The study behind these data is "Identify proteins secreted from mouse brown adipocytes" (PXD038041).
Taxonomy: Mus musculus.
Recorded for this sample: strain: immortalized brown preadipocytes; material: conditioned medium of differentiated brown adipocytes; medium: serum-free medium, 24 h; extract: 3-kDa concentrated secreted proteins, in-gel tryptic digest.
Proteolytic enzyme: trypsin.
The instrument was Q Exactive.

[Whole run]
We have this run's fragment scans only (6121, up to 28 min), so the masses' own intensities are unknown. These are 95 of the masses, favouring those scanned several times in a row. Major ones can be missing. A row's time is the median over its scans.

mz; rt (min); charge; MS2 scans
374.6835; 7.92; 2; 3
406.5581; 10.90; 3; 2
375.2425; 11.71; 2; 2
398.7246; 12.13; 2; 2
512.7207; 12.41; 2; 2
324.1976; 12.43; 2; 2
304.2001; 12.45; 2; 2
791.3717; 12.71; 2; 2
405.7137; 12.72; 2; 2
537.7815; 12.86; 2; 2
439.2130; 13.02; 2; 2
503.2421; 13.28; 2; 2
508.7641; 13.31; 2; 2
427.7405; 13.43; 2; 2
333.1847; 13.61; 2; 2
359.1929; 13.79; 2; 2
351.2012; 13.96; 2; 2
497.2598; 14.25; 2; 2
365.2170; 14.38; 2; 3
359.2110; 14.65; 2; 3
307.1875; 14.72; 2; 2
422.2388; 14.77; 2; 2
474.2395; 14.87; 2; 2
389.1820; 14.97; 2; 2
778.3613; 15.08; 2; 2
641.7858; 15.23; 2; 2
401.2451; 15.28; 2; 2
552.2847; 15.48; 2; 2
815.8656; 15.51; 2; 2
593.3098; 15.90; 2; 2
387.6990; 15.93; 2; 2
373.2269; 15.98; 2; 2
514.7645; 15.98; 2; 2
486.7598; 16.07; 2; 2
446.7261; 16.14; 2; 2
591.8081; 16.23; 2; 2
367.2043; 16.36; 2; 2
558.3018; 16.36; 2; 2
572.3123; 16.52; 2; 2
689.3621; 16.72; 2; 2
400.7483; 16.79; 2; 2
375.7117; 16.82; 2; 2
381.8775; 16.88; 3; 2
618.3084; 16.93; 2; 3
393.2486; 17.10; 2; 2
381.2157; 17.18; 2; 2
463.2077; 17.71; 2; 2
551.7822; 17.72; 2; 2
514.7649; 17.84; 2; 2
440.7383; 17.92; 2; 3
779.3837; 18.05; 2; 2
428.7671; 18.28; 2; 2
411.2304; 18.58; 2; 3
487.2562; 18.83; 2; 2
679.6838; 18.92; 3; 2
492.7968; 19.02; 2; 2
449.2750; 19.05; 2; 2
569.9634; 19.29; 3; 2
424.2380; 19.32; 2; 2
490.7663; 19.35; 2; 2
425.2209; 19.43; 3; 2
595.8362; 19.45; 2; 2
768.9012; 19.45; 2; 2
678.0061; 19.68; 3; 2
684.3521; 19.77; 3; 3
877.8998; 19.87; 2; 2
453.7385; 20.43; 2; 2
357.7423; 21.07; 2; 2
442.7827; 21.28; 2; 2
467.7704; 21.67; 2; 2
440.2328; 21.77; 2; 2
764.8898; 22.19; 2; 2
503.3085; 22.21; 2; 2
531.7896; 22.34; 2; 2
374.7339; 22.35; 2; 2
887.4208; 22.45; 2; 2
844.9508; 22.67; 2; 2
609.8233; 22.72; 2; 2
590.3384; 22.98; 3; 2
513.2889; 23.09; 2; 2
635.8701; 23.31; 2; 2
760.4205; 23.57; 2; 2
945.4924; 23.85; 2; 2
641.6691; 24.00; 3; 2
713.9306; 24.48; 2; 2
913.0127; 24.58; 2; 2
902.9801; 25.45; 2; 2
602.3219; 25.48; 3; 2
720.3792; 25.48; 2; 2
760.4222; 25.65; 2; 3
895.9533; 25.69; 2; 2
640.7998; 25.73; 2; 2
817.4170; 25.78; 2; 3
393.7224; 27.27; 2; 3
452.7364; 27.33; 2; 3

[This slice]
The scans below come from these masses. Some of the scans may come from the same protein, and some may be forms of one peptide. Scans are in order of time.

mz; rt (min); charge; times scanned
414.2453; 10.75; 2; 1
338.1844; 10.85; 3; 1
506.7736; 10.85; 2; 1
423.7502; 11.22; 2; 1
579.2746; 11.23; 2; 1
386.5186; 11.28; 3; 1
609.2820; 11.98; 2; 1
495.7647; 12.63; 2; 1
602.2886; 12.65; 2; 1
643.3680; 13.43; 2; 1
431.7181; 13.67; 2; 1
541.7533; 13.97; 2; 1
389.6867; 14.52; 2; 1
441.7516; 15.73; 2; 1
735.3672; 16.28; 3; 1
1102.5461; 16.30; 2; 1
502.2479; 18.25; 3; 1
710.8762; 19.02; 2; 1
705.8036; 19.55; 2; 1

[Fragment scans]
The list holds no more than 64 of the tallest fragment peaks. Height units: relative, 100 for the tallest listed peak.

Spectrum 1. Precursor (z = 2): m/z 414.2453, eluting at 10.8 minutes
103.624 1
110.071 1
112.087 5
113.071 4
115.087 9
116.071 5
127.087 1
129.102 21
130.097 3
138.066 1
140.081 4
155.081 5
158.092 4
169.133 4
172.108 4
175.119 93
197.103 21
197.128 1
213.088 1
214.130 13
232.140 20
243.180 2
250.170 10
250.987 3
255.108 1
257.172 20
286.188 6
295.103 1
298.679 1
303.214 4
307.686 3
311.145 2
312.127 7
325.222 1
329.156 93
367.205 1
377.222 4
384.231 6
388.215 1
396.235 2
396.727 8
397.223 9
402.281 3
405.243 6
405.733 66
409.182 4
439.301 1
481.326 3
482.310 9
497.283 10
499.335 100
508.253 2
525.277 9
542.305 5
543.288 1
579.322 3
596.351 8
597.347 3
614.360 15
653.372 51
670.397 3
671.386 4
Suggested sequence: GRDPVKR
Probability: 99%
Source protein: Eukaryotic translation initiation factor 4 gamma 1 (Eif4g1, Q6NZJ6)
Matched peaks: 499.335 [y4], 329.156 [b3], 175.119 [y1], 405.733 [p-NH3 2+], 653.372 [b6], 197.103 [b2-NH3], 614.360 [y5], 214.130 [b2], 250.170 [y4 2+], 497.283 [a5], 482.310 [y4-NH3], 525.277 [b5], 596.351 [y5-H2O], 312.127 [b3-NH3], 286.188 [y2-NH3], 405.243 [p-H2O 2+], 112.087 [imm(R-NH3)], 303.214 [y2], 409.182 [b4-NH3], 377.222 [y6-NH3 2+], 169.133 [int(PV-CO)], 158.092 [y1-NH3], 402.281 [y3], 481.326 [y4-H2O], 307.686 [y5 2+], 311.145 [b3-H2O], 508.253 [b5-NH3], 197.128 [int(PV)], 325.222 [int(PVK)], 213.088 [int(DP)], 298.679 [y5-H2O 2+]

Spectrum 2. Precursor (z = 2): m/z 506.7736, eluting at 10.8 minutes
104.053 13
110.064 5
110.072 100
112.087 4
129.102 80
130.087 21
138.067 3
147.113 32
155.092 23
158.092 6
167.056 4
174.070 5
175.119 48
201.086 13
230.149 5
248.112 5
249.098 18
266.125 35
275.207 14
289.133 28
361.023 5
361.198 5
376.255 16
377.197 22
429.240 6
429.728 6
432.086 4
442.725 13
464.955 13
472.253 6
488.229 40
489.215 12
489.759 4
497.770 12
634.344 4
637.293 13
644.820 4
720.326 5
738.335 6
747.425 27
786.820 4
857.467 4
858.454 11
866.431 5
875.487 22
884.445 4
Suggested sequence: HQLEETKK
Probability: 99%
Source protein: Oxysterol-binding protein 1 (Osbp, Q3B7Z2)
Matched peaks: 110.072 [imm(H)], 129.102 [y1-H2O], 266.125 [b2], 147.113 [y1], 747.425 [y6], 875.487 [y7], 130.087 [y1-NH3], 249.098 [b2-NH3], 376.255 [y3], 275.207 [y2], 637.293 [b5], 497.770 [p-H2O 2+], 858.454 [y7-NH3], 429.728 [y7-NH3 2+], 429.240 [y7-H2O 2+], 738.335 [b6], 361.198 [b3-H2O], 866.431 [b7], 248.112 [b2-H2O], 720.326 [b6-H2O], 230.149 [int(TK)], 857.467 [y7-H2O], 634.344 [y5]

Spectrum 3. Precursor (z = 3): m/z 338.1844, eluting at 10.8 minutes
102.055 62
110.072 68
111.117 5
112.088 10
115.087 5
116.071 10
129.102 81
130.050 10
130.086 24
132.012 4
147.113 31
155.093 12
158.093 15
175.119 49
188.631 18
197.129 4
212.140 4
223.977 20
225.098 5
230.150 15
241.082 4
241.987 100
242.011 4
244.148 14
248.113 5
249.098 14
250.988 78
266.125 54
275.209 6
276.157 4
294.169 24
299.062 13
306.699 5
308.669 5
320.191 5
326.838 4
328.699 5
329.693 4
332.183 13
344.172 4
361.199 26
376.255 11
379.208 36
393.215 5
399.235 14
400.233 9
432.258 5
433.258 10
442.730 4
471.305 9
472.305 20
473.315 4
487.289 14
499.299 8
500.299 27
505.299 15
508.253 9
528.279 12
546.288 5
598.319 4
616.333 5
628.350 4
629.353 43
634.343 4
The same neutral mass as scan 2, in a different charge state and at about the same time. The peaks in common include that scan's b2, y1, y2, y3 and y5.
Suggested sequence: HQLEETKK
Probability: 90%
Source protein: Oxysterol-binding protein 1 (Osbp, Q3B7Z2)
Matched peaks: 129.102 [y1-H2O], 110.072 [imm(H)], 102.055 [imm(E)], 266.125 [b2], 379.208 [b3], 147.113 [y1], 361.199 [b3-H2O], 130.086 [y1-NH3], 188.631 [y3 2+], 505.299 [y4], 487.289 [y4-H2O], 244.148 [y4-H2O 2+], 249.098 [b2-NH3], 332.183 [p-H2O 3+], 376.255 [y3], 508.253 [b4], 275.209 [y2], 616.333 [y5-H2O], 308.669 [y5-H2O 2+], 248.113 [b2-H2O], 634.343 [y5]

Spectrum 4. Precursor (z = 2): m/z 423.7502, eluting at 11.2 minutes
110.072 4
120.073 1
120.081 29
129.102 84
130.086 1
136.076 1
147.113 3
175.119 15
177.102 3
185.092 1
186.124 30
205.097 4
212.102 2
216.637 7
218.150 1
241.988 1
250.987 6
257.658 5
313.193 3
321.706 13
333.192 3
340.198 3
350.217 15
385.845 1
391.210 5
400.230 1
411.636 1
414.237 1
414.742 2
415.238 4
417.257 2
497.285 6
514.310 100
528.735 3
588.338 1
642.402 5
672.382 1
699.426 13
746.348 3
Suggested sequence: FGKPNKR
Probability: 99%
Source protein: Hepatoma-derived growth factor (Hdgf, P51859)
Matched peaks: 514.310 [y4], 186.124 [int(GK)], 120.081 [imm(F)], 175.119 [y1], 350.217 [y6 2+], 321.706 [y5 2+], 699.426 [y6], 497.285 [y4-NH3], 642.402 [y5], 257.658 [y4 2+], 415.238 [p-NH3 2+], 205.097 [b2], 340.198 [int(KPN)], 313.193 [y5-NH3 2+], 177.102 [a2], 333.192 [b3], 414.742 [p-H2O 2+], 417.257 [y3], 212.102 [int(PN)], 672.382 [b6], 400.230 [y3-NH3]

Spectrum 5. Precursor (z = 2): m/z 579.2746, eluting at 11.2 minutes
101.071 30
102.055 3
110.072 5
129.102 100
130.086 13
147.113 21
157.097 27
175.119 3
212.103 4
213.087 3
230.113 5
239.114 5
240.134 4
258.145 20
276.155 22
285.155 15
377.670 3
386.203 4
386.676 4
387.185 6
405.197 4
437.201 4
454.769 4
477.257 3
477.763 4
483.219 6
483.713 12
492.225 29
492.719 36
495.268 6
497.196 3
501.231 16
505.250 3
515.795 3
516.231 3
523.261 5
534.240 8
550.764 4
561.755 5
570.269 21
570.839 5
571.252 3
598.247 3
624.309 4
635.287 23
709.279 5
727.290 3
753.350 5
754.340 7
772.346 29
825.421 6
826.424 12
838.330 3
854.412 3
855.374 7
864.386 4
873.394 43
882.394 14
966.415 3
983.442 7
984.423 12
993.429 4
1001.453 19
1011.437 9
Suggested sequence: GVQTHTEEEK
Probability: 99%
Source protein: Follistatin-related protein 1 (Fstl1, Q62356)
Matched peaks: 129.102 [a2], 873.394 [y7], 492.719 [y8-NH3 2+], 101.071 [imm(Q)], 772.346 [y6], 492.225 [y8-H2O 2+], 157.097 [b2], 635.287 [y5], 276.155 [y2], 570.269 [p-H2O 2+], 147.113 [y1], 258.145 [y2-H2O], 1001.453 [y8], 501.231 [y8 2+], 285.155 [b3], 882.394 [b8], 130.086 [y1-NH3], 984.423 [y8-NH3], 1011.437 [b9], 534.240 [y4], 983.442 [y8-H2O], 754.340 [y6-H2O], 387.185 [y3-H2O], 495.268 [a5], 110.072 [imm(H)], 239.114 [int(TH)], 523.261 [b5], 753.350 [b7], 230.113 [int(QT)], 386.203 [b4], 624.309 [b6], 864.386 [b8-H2O], 437.201 [y7 2+], 405.197 [y3], 386.676 [y6 2+], 550.764 [y9 2+], 212.103 [int(QT-H2O)], 993.429 [b9-H2O], 497.196 [int(HTEE)], 505.250 [b5-H2O], 102.055 [imm(E)], 377.670 [y6-H2O 2+], 516.231 [y4-H2O]

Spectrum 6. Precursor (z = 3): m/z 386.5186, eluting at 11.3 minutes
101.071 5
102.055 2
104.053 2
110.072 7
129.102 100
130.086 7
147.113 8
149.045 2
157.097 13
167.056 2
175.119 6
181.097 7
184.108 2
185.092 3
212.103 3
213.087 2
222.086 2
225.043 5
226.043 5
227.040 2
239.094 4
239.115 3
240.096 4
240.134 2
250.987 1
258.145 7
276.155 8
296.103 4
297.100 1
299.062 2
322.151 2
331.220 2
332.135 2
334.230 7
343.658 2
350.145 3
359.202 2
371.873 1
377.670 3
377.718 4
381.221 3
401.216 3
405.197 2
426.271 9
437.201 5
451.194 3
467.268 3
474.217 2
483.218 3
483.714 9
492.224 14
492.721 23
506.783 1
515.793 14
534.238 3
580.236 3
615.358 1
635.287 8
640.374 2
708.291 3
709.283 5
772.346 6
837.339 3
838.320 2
Same neutral mass as scan 5, in a different charge state and at about the same time. Shared peaks include scan 5's b2, y1, y2, y3, y4, y5, y6 and y7 2+.
Suggested sequence: GVQTHTEEEK
Probability: 99%
Source protein: Follistatin-related protein 1 (Fstl1, Q62356)
Matched peaks: 129.102 [a2], 492.721 [y8-NH3 2+], 492.224 [y8-H2O 2+], 157.097 [b2], 147.113 [y1], 635.287 [y5], 276.155 [y2], 130.086 [y1-NH3], 110.072 [imm(H)], 258.145 [y2-H2O], 772.346 [y6], 437.201 [y7 2+], 101.071 [imm(Q)], 239.115 [int(TH)], 534.238 [y4], 377.670 [y6-H2O 2+], 102.055 [imm(E)], 405.197 [y3]

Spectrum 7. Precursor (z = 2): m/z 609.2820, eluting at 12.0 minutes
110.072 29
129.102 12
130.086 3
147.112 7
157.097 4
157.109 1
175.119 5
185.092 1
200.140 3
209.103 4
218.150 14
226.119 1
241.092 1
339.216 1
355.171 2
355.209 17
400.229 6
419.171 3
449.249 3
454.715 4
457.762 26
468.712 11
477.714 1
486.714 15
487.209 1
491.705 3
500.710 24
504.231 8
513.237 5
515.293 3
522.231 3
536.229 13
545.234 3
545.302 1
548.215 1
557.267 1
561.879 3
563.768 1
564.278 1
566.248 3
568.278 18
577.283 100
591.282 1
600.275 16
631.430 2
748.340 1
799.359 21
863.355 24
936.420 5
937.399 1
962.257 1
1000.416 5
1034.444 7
Suggested sequence: RM[Oxidation]DEISDHAK
Probability: 99%
Source protein: Eukaryotic translation initiation factor 5 (Eif5, P59325)
Matched peaks: 577.283 [p-CH4SO 2+], 110.072 [imm(H)], 500.710 [b8 2+], 863.355 [b7], 799.359 [b7-CH4SO], 355.209 [y3], 600.275 [p-H2O 2+], 218.150 [y2], 536.229 [b9 2+], 129.102 [y1-H2O], 147.112 [y1], 936.420 [b8-CH4SO], 1000.416 [b8], 130.086 [y1-NH3], 419.171 [b3], 200.140 [y2-H2O], 522.231 [y9-H2O 2+], 491.705 [b8-H2O 2+], 355.171 [b3-CH4SO], 548.215 [b4], 557.267 [y5]

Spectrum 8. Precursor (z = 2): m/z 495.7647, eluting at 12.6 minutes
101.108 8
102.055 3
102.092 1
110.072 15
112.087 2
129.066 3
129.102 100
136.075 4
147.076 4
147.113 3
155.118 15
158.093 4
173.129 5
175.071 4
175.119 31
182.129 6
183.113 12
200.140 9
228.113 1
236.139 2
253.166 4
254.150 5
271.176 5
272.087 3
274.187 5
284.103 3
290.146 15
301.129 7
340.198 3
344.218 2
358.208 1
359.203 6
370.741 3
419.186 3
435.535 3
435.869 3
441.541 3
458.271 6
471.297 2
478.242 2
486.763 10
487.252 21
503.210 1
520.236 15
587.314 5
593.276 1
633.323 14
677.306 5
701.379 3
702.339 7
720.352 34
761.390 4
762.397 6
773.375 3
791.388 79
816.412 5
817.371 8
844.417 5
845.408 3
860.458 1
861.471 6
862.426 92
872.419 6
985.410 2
Suggested sequence: KAASLTEDR
Probability: 99%
Source protein: Eukaryotic translation initiation factor 4 gamma 1 (Eif4g1, Q6NZJ6)
Matched peaks: 862.426 [y8], 791.388 [y7], 720.352 [y6], 175.119 [y1], 487.252 [p-NH3 2+], 520.236 [y4], 290.146 [y2], 633.323 [y5], 183.113 [b2-NH3], 486.763 [p-H2O 2+], 200.140 [b2], 101.108 [a1], 702.339 [y6-H2O], 182.129 [b2-H2O], 816.412 [b8], 271.176 [b3], 844.417 [y8-H2O], 254.150 [b3-NH3], 253.166 [b3-H2O], 158.093 [y1-NH3], 419.186 [y3], 340.198 [b4-H2O], 773.375 [y7-H2O], 701.379 [b7], 102.055 [imm(E)], 471.297 [b5], 112.087 [imm(R-NH3)], 503.210 [y4-NH3], 358.208 [b4]

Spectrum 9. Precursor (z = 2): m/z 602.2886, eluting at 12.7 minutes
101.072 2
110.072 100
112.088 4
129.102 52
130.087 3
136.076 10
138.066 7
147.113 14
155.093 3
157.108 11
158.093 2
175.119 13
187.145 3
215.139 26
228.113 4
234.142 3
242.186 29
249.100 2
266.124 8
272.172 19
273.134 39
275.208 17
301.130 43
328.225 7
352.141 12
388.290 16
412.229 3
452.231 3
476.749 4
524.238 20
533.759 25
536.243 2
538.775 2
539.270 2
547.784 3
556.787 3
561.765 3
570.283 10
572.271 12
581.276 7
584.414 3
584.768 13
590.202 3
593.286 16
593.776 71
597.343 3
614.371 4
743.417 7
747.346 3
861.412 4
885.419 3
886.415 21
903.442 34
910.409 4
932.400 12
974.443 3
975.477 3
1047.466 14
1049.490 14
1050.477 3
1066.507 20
Suggested sequence: HYC[Carbamidomethyl]ESVRPR
Probability: 99%
Source protein: LIM and cysteine-rich domains protein 1 (Lmcd1, Q8VEE1)
Matched peaks: 110.072 [imm(H)], 593.776 [p-NH3 2+], 301.130 [b2], 273.134 [a2], 903.442 [y7], 533.759 [y8 2+], 886.415 [y7-NH3], 1066.507 [y8], 272.172 [y2], 593.286 [p-H2O 2+], 1049.490 [y8-NH3], 175.119 [y1], 932.400 [b7], 157.108 [y1-H2O], 136.076 [imm(Y)], 743.417 [y6], 112.088 [imm(R-NH3)], 614.371 [y5], 452.231 [y7 2+], 590.202 [b4], 597.343 [y5-NH3], 158.093 [y1-NH3]

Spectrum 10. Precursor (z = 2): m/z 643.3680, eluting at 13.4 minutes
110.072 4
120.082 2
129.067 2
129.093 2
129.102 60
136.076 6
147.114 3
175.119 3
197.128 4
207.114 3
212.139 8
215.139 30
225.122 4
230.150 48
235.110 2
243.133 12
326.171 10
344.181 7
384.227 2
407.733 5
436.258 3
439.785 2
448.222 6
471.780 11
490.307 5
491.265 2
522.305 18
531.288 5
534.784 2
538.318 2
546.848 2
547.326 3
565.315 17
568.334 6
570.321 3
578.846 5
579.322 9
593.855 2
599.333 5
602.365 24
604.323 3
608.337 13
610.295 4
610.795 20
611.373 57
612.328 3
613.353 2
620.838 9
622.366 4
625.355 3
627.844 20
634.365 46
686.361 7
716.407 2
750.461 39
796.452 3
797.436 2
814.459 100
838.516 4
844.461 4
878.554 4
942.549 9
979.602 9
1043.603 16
Suggested sequence: EITKPLRPM[Oxidation]GK
Probability: 99%
Source protein: Eukaryotic translation initiation factor 4 gamma 1 (Eif4g1, Q6NZJ6)
Matched peaks: 814.459 [y7], 129.102 [y1-H2O], 611.373 [p-CH4SO 2+], 230.150 [int(TK)], 634.365 [p-H2O 2+], 750.461 [y7-CH4SO], 215.139 [a2], 522.305 [y9 2+], 1043.603 [y9], 243.133 [b2], 471.780 [y8 2+], 326.171 [b3-H2O], 979.602 [y9-CH4SO], 942.549 [y8], 212.139 [int(TK-H2O)], 344.181 [b3], 448.222 [y4], 407.733 [y7 2+], 578.846 [y10 2+], 490.307 [y9-CH4SO 2+], 225.122 [b2-H2O], 838.516 [b7], 878.554 [y8-CH4SO], 147.114 [y1], 604.323 [y5], 384.227 [y4-CH4SO], 439.785 [y8-CH4SO 2+], 797.436 [y7-NH3], 546.848 [y10-CH4SO 2+]

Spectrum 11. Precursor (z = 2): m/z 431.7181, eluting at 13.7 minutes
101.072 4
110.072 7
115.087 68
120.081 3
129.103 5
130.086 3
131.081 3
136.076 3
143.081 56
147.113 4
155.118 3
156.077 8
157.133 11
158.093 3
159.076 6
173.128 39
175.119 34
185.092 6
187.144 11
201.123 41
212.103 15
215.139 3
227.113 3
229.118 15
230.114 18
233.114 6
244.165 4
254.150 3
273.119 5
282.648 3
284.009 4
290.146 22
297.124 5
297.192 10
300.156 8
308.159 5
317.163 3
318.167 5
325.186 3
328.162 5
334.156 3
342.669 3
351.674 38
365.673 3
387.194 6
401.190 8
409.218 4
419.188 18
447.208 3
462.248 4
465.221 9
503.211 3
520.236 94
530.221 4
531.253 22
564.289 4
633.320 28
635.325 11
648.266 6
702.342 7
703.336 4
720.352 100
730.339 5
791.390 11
Relative to scan 8, this peptide measures about 128.09 Da lighter. The peaks in common include that scan's y1, y2, y3, y4, y5, y6 and y7. Moved by the same mass: that scan's b3 to 143.081 (b2 here), b4 to 230.114 (b3 here).
Suggested sequence: AASLTEDR
Probability: 99%
Source protein: Eukaryotic translation initiation factor 4 gamma 1 (Eif4g1, Q6NZJ6)
Matched peaks: 720.352 [y6], 520.236 [y4], 115.087 [a2], 143.081 [b2], 201.123 [int(SL)], 173.128 [int(SL-CO)], 351.674 [y6-H2O 2+], 175.119 [y1], 633.320 [y5], 290.146 [y2], 230.114 [b3], 419.188 [y3], 212.103 [b3-H2O], 187.144 [int(LT-CO)], 791.390 [y7], 702.342 [y6-H2O], 159.076 [int(AS)], 387.194 [y7-H2O 2+], 308.159 [y5-H2O 2+], 273.119 [y2-NH3], 158.093 [y1-NH3], 325.186 [b4-H2O], 503.211 [y4-NH3], 215.139 [int(LT)], 317.163 [y5 2+], 131.081 [int(AS-CO)]

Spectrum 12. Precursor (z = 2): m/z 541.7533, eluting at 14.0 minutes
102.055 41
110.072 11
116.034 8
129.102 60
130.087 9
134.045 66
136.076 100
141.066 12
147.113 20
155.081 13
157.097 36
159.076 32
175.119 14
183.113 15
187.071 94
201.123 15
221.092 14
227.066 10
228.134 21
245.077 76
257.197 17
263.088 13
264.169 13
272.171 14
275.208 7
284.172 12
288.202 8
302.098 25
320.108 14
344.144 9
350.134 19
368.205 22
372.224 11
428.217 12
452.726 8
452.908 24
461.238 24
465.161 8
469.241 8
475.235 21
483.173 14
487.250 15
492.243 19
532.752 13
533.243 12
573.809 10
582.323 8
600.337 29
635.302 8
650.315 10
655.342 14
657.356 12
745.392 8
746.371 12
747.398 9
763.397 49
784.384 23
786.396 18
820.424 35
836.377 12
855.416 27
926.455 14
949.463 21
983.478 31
Suggested sequence: unassigned

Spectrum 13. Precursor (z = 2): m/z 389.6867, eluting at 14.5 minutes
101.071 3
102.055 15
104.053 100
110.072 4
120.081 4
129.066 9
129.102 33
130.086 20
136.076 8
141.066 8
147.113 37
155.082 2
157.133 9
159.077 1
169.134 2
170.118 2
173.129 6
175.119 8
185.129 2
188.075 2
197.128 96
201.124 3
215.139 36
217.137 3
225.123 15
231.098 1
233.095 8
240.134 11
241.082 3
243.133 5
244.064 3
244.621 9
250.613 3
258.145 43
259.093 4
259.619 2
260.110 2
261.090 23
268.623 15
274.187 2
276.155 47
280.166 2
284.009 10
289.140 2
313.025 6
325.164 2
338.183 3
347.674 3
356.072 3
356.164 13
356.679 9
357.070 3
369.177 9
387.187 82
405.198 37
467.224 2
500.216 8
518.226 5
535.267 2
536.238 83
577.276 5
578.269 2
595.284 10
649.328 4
Suggested sequence: unassigned

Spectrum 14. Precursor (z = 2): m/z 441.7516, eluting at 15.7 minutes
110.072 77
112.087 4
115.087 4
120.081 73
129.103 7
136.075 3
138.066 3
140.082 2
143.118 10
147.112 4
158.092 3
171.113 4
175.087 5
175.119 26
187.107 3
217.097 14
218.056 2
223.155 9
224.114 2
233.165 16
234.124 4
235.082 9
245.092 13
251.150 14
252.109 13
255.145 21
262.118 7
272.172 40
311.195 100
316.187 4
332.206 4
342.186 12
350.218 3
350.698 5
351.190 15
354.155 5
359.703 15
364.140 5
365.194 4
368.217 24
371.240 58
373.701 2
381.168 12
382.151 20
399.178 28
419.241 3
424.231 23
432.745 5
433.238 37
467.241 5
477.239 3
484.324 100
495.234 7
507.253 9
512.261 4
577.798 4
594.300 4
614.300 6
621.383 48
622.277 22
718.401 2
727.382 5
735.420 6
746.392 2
Suggested sequence: FNHLVPR
Probability: 99%
Source protein: Protein farnesyltransferase subunit beta (Fntb, Q8K2I1)
Matched peaks: 484.324 [y4], 311.195 [y5 2+], 110.072 [imm(H)], 120.081 [imm(F)], 371.240 [y3], 621.383 [y5], 272.172 [y2], 433.238 [p-NH3 2+], 399.178 [b3], 175.119 [y1], 368.217 [y6 2+], 255.145 [y2-NH3], 382.151 [b3-NH3], 359.703 [y6-NH3 2+], 251.150 [int(HL)], 252.109 [int(NH)], 245.092 [b2-NH3], 381.168 [b3-H2O], 223.155 [int(HL-CO)], 262.118 [b2], 495.234 [b4-NH3], 735.420 [y6], 432.745 [p-H2O 2+], 594.300 [b5-NH3], 234.124 [a2], 512.261 [b4], 365.194 [int(NHL)], 112.087 [imm(R-NH3)], 350.218 [int(HLV)], 158.092 [y1-NH3], 224.114 [int(NH-CO)], 718.401 [y6-NH3]

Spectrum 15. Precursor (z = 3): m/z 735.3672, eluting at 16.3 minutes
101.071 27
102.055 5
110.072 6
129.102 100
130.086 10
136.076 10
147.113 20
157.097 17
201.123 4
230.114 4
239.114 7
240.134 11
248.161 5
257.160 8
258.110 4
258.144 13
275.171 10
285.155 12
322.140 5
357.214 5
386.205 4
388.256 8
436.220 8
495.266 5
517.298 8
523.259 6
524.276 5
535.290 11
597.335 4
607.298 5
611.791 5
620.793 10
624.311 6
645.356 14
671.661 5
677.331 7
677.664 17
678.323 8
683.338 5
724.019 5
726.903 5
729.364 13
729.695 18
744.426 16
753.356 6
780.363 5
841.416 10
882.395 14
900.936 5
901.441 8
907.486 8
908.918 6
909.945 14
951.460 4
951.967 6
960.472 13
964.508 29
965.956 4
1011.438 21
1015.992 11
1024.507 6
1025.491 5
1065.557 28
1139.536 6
Compared with scan 5, the neutral mass is about 1046.55 Da heavier. Shared peaks include scan 5's b3, b4, b5, b6, b7, b8, b9 and y1. Moved by the same mass, divided by the ion's charge: that scan's y6 2+ to 909.945 (y15 2+ here), y7 2+ to 960.472 (y16 2+ here), y8 2+ to 1024.507 (y17 2+ here).
Suggested sequence: GVQTHTEEEKTGYVQELQK
Probability: 99%
Source protein: Follistatin-related protein 1 (Fstl1, Q62356)
Matched peaks: 129.102 [a2], 964.508 [y8], 1065.557 [y9], 101.071 [imm(Q)], 1011.438 [b9], 147.113 [y1], 729.695 [p-NH3 3+], 157.097 [b2], 744.426 [y6], 645.356 [y5], 882.395 [b8], 909.945 [y15 2+], 960.472 [y16 2+], 258.144 [y2-NH3], 729.364 [p-H2O 3+], 285.155 [b3], 1015.992 [y17-NH3 2+], 136.076 [imm(Y)], 841.416 [y14 2+], 130.086 [y1-NH3], 620.793 [b11 2+], 275.171 [y2], 517.298 [y4], 388.256 [y3], 907.486 [y7], 901.441 [y15-NH3 2+], 257.160 [a3], 239.114 [int(TH)], 110.072 [imm(H)], 753.356 [b7], 908.918 [b16 2+], 523.259 [b5], 951.967 [y16-NH3 2+], 1139.536 [b10], 1024.507 [y17 2+], 624.311 [b6], 611.791 [b11-H2O 2+], 900.936 [y15-H2O 2+], 495.266 [a5], 524.276 [y9-H2O 2+], 102.055 [imm(E)], 322.140 [int(TGY)], 683.338 [y17 3+], 780.363 [b14 2+], 597.335 [y10 2+], 258.110 [int(QE)], 230.114 [int(QT)], 951.460 [y16-H2O 2+], 386.205 [b4]

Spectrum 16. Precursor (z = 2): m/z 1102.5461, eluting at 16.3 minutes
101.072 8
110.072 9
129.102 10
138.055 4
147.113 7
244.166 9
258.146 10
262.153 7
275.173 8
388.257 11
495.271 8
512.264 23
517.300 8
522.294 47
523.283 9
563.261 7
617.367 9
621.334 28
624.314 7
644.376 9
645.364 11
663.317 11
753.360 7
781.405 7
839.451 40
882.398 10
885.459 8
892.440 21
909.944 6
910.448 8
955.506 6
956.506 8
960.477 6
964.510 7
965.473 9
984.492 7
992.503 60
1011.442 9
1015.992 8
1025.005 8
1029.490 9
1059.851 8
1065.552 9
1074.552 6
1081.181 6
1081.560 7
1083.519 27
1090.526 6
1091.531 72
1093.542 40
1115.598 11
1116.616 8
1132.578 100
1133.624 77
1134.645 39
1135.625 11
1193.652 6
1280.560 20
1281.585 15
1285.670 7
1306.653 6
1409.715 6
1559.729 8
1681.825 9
Same neutral mass as scan 15, in a different charge state and at about the same time. The peaks in common include scan 15's y2, y3, y4, y5, y8, y9, y15 2+ and y16 2+.
Suggested sequence: GVQTHTEEEKTGYVQELQK
Probability: 99%
Source protein: Follistatin-related protein 1 (Fstl1, Q62356)
Matched peaks: 1093.542 [p-H2O 2+], 1280.560 [b12-NH3], 645.364 [y5], 388.257 [y3], 129.102 [a2], 882.398 [b8], 258.146 [y2-NH3], 965.473 [b17 2+], 1011.442 [b9], 1029.490 [b18 2+], 1065.552 [y9], 1681.825 [y14], 110.072 [imm(H)], 275.173 [y2], 1015.992 [y17-NH3 2+], 910.448 [y15 2+ M+1], 517.300 [y4], 101.072 [imm(Q)], 1559.729 [b14], 624.314 [b6], 964.510 [y8], 147.113 [y1], 753.360 [b7], 960.477 [y16 2+], 909.944 [y15 2+], 1193.652 [y10]

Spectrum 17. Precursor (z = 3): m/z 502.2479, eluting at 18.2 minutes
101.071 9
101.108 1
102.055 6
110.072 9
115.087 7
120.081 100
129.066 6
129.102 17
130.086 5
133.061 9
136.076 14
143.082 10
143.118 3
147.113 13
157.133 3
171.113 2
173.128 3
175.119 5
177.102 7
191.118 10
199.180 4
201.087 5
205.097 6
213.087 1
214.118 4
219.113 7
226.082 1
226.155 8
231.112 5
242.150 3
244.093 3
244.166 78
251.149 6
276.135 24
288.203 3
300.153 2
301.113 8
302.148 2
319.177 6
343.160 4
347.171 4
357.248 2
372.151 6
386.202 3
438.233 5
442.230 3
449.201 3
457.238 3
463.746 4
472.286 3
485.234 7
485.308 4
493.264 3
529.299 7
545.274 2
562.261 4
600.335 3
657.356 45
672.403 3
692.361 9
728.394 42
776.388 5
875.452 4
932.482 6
Suggested sequence: AAAEVNQEYGLDPK
Probability: 99%
Source protein: Fumarate hydratase, mitochondrial (Fh, P97807)
Matched peaks: 244.166 [y2], 129.102 [y1-H2O], 136.076 [imm(Y)], 147.113 [y1], 143.082 [b2], 692.361 [y6], 101.071 [imm(Q)], 226.155 [y2-H2O], 115.087 [a2], 529.299 [y5], 372.151 [int(NQE)], 102.055 [imm(E)], 130.086 [y1-NH3], 343.160 [b4], 214.118 [b3], 449.201 [int(YGLD)], 442.230 [b5], 300.153 [int(AEV)], 101.108 [imm(K)]
Probable co-eluting peptide: AGFAGDQIPK, charge 2, m/z 502.27; its peaks: 129.066 [b2], 276.135 [b3], 347.171 [b4], 357.248 [y3], 485.308 [y4], 600.335 [y5], 657.356 [y6], 728.394 [y7], 932.482 [y9]

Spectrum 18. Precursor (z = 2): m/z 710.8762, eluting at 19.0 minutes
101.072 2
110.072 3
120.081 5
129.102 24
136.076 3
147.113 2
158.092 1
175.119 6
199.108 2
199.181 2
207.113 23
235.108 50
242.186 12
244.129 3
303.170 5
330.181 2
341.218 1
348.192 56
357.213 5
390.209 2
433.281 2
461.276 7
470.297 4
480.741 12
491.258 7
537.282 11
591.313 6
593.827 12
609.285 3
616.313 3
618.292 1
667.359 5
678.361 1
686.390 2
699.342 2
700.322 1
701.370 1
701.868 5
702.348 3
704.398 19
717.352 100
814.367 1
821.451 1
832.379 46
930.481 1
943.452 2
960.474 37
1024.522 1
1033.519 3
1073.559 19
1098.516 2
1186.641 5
Suggested sequence: SFLLKDPETSQR
Probability: 99%
Source protein: Serine hydroxymethyltransferase, mitochondrial (Shmt2, Q9CZN7)
Matched peaks: 717.352 [y6], 348.192 [b3], 235.108 [b2], 832.379 [y7], 960.474 [y8], 207.113 [a2], 704.398 [b6], 1073.559 [y9], 593.827 [y10 2+], 480.741 [y8 2+], 242.186 [int(LK)], 537.282 [y9 2+], 461.276 [b4], 491.258 [y4], 175.119 [y1], 1186.641 [y10], 120.081 [imm(F)], 667.359 [y11 2+], 357.213 [int(LKD)], 701.868 [p-H2O 2+], 470.297 [int(LLKD)], 244.129 [int(KD)], 686.390 [b6-H2O], 699.342 [y6-H2O], 390.209 [y3], 330.181 [b3-H2O], 433.281 [a4], 943.452 [y8-NH3], 101.072 [imm(Q)], 700.322 [y6-NH3], 814.367 [y7-H2O], 158.092 [y1-NH3]

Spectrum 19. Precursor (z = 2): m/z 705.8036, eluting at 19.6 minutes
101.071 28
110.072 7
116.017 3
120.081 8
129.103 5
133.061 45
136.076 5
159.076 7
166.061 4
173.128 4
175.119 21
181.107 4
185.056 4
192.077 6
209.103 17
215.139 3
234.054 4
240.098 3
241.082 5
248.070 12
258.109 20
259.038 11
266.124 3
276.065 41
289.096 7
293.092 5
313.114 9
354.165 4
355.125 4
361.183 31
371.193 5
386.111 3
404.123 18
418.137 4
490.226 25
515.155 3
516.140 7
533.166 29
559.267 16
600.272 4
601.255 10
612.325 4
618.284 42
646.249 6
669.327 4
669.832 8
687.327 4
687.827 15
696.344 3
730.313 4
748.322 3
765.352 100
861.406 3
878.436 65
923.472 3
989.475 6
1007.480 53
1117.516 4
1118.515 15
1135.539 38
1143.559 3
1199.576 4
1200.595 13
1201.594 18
Suggested sequence: DC[Carbamidomethyl]QELFQEGER
Probability: 99%
Source protein: Angiopoietin-related protein 4 (Angptl4, Q9Z1P8)
Matched peaks: 765.352 [y6], 878.436 [y7], 1007.480 [y8], 618.284 [y5], 276.065 [b2], 1135.539 [y9], 361.183 [y3], 533.166 [b4], 101.071 [imm(Q)], 490.226 [y4], 175.119 [y1], 258.109 [int(QE)], 404.123 [b3], 559.267 [y9-H2O 2+], 1118.515 [y9-NH3], 248.070 [a2], 601.255 [y5-NH3], 120.081 [imm(F)], 516.140 [b4-NH3], 289.096 [int(C[Carbamidomethyl]Q)], 646.249 [b5], 989.475 [y8-H2O], 371.193 [int(QEL)], 600.272 [y5-H2O], 418.137 [int(C[Carbamidomethyl]QE)], 861.406 [y7-NH3], 748.322 [y6-NH3], 515.155 [b4-H2O], 240.098 [int(QE-H2O)], 386.111 [b3-H2O]

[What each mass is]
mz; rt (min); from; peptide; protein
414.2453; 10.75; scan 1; GRDPVKR; Eif4g1
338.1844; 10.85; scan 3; HQLEETKK; Osbp
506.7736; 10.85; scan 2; HQLEETKK; Osbp
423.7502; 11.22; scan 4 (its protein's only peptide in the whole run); FGKPNKR; Hdgf (rests on one peptide)
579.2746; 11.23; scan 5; GVQTHTEEEK; Fstl1
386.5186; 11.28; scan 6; GVQTHTEEEK; Fstl1
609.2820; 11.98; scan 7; RM[Oxidation]DEISDHAK; Eif5
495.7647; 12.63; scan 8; KAASLTEDR; Eif4g1
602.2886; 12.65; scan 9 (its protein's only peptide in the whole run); HYC[Carbamidomethyl]ESVRPR; Lmcd1 (rests on one peptide)
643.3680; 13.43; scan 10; EITKPLRPM[Oxidation]GK; Eif4g1
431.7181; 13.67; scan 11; AASLTEDR; Eif4g1
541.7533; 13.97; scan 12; unknown; -
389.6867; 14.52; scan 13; unknown; -
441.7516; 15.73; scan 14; FNHLVPR; Fntb
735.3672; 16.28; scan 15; GVQTHTEEEKTGYVQELQK; Fstl1
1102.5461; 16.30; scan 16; GVQTHTEEEKTGYVQELQK; Fstl1
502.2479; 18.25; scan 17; AAAEVNQEYGLDPK; Fh
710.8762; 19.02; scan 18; SFLLKDPETSQR; Shmt2
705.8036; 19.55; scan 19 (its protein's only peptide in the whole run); DC[Carbamidomethyl]QELFQEGER; Angptl4 (rests on one peptide)

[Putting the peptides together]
- Scans 1, 8, 10 and 11: 4 peptides of Eukaryotic translation initiation factor 4 gamma 1 (Eif4g1, Q6NZJ6). These scans cover residues 1208-1223 and 1361-1371 of its 1600 residues.
- Scans 5, 6, 15 and 16: 2 peptides of Follistatin-related protein 1 (Fstl1, Q62356). These scans cover residues 272-290 of its 306 residues.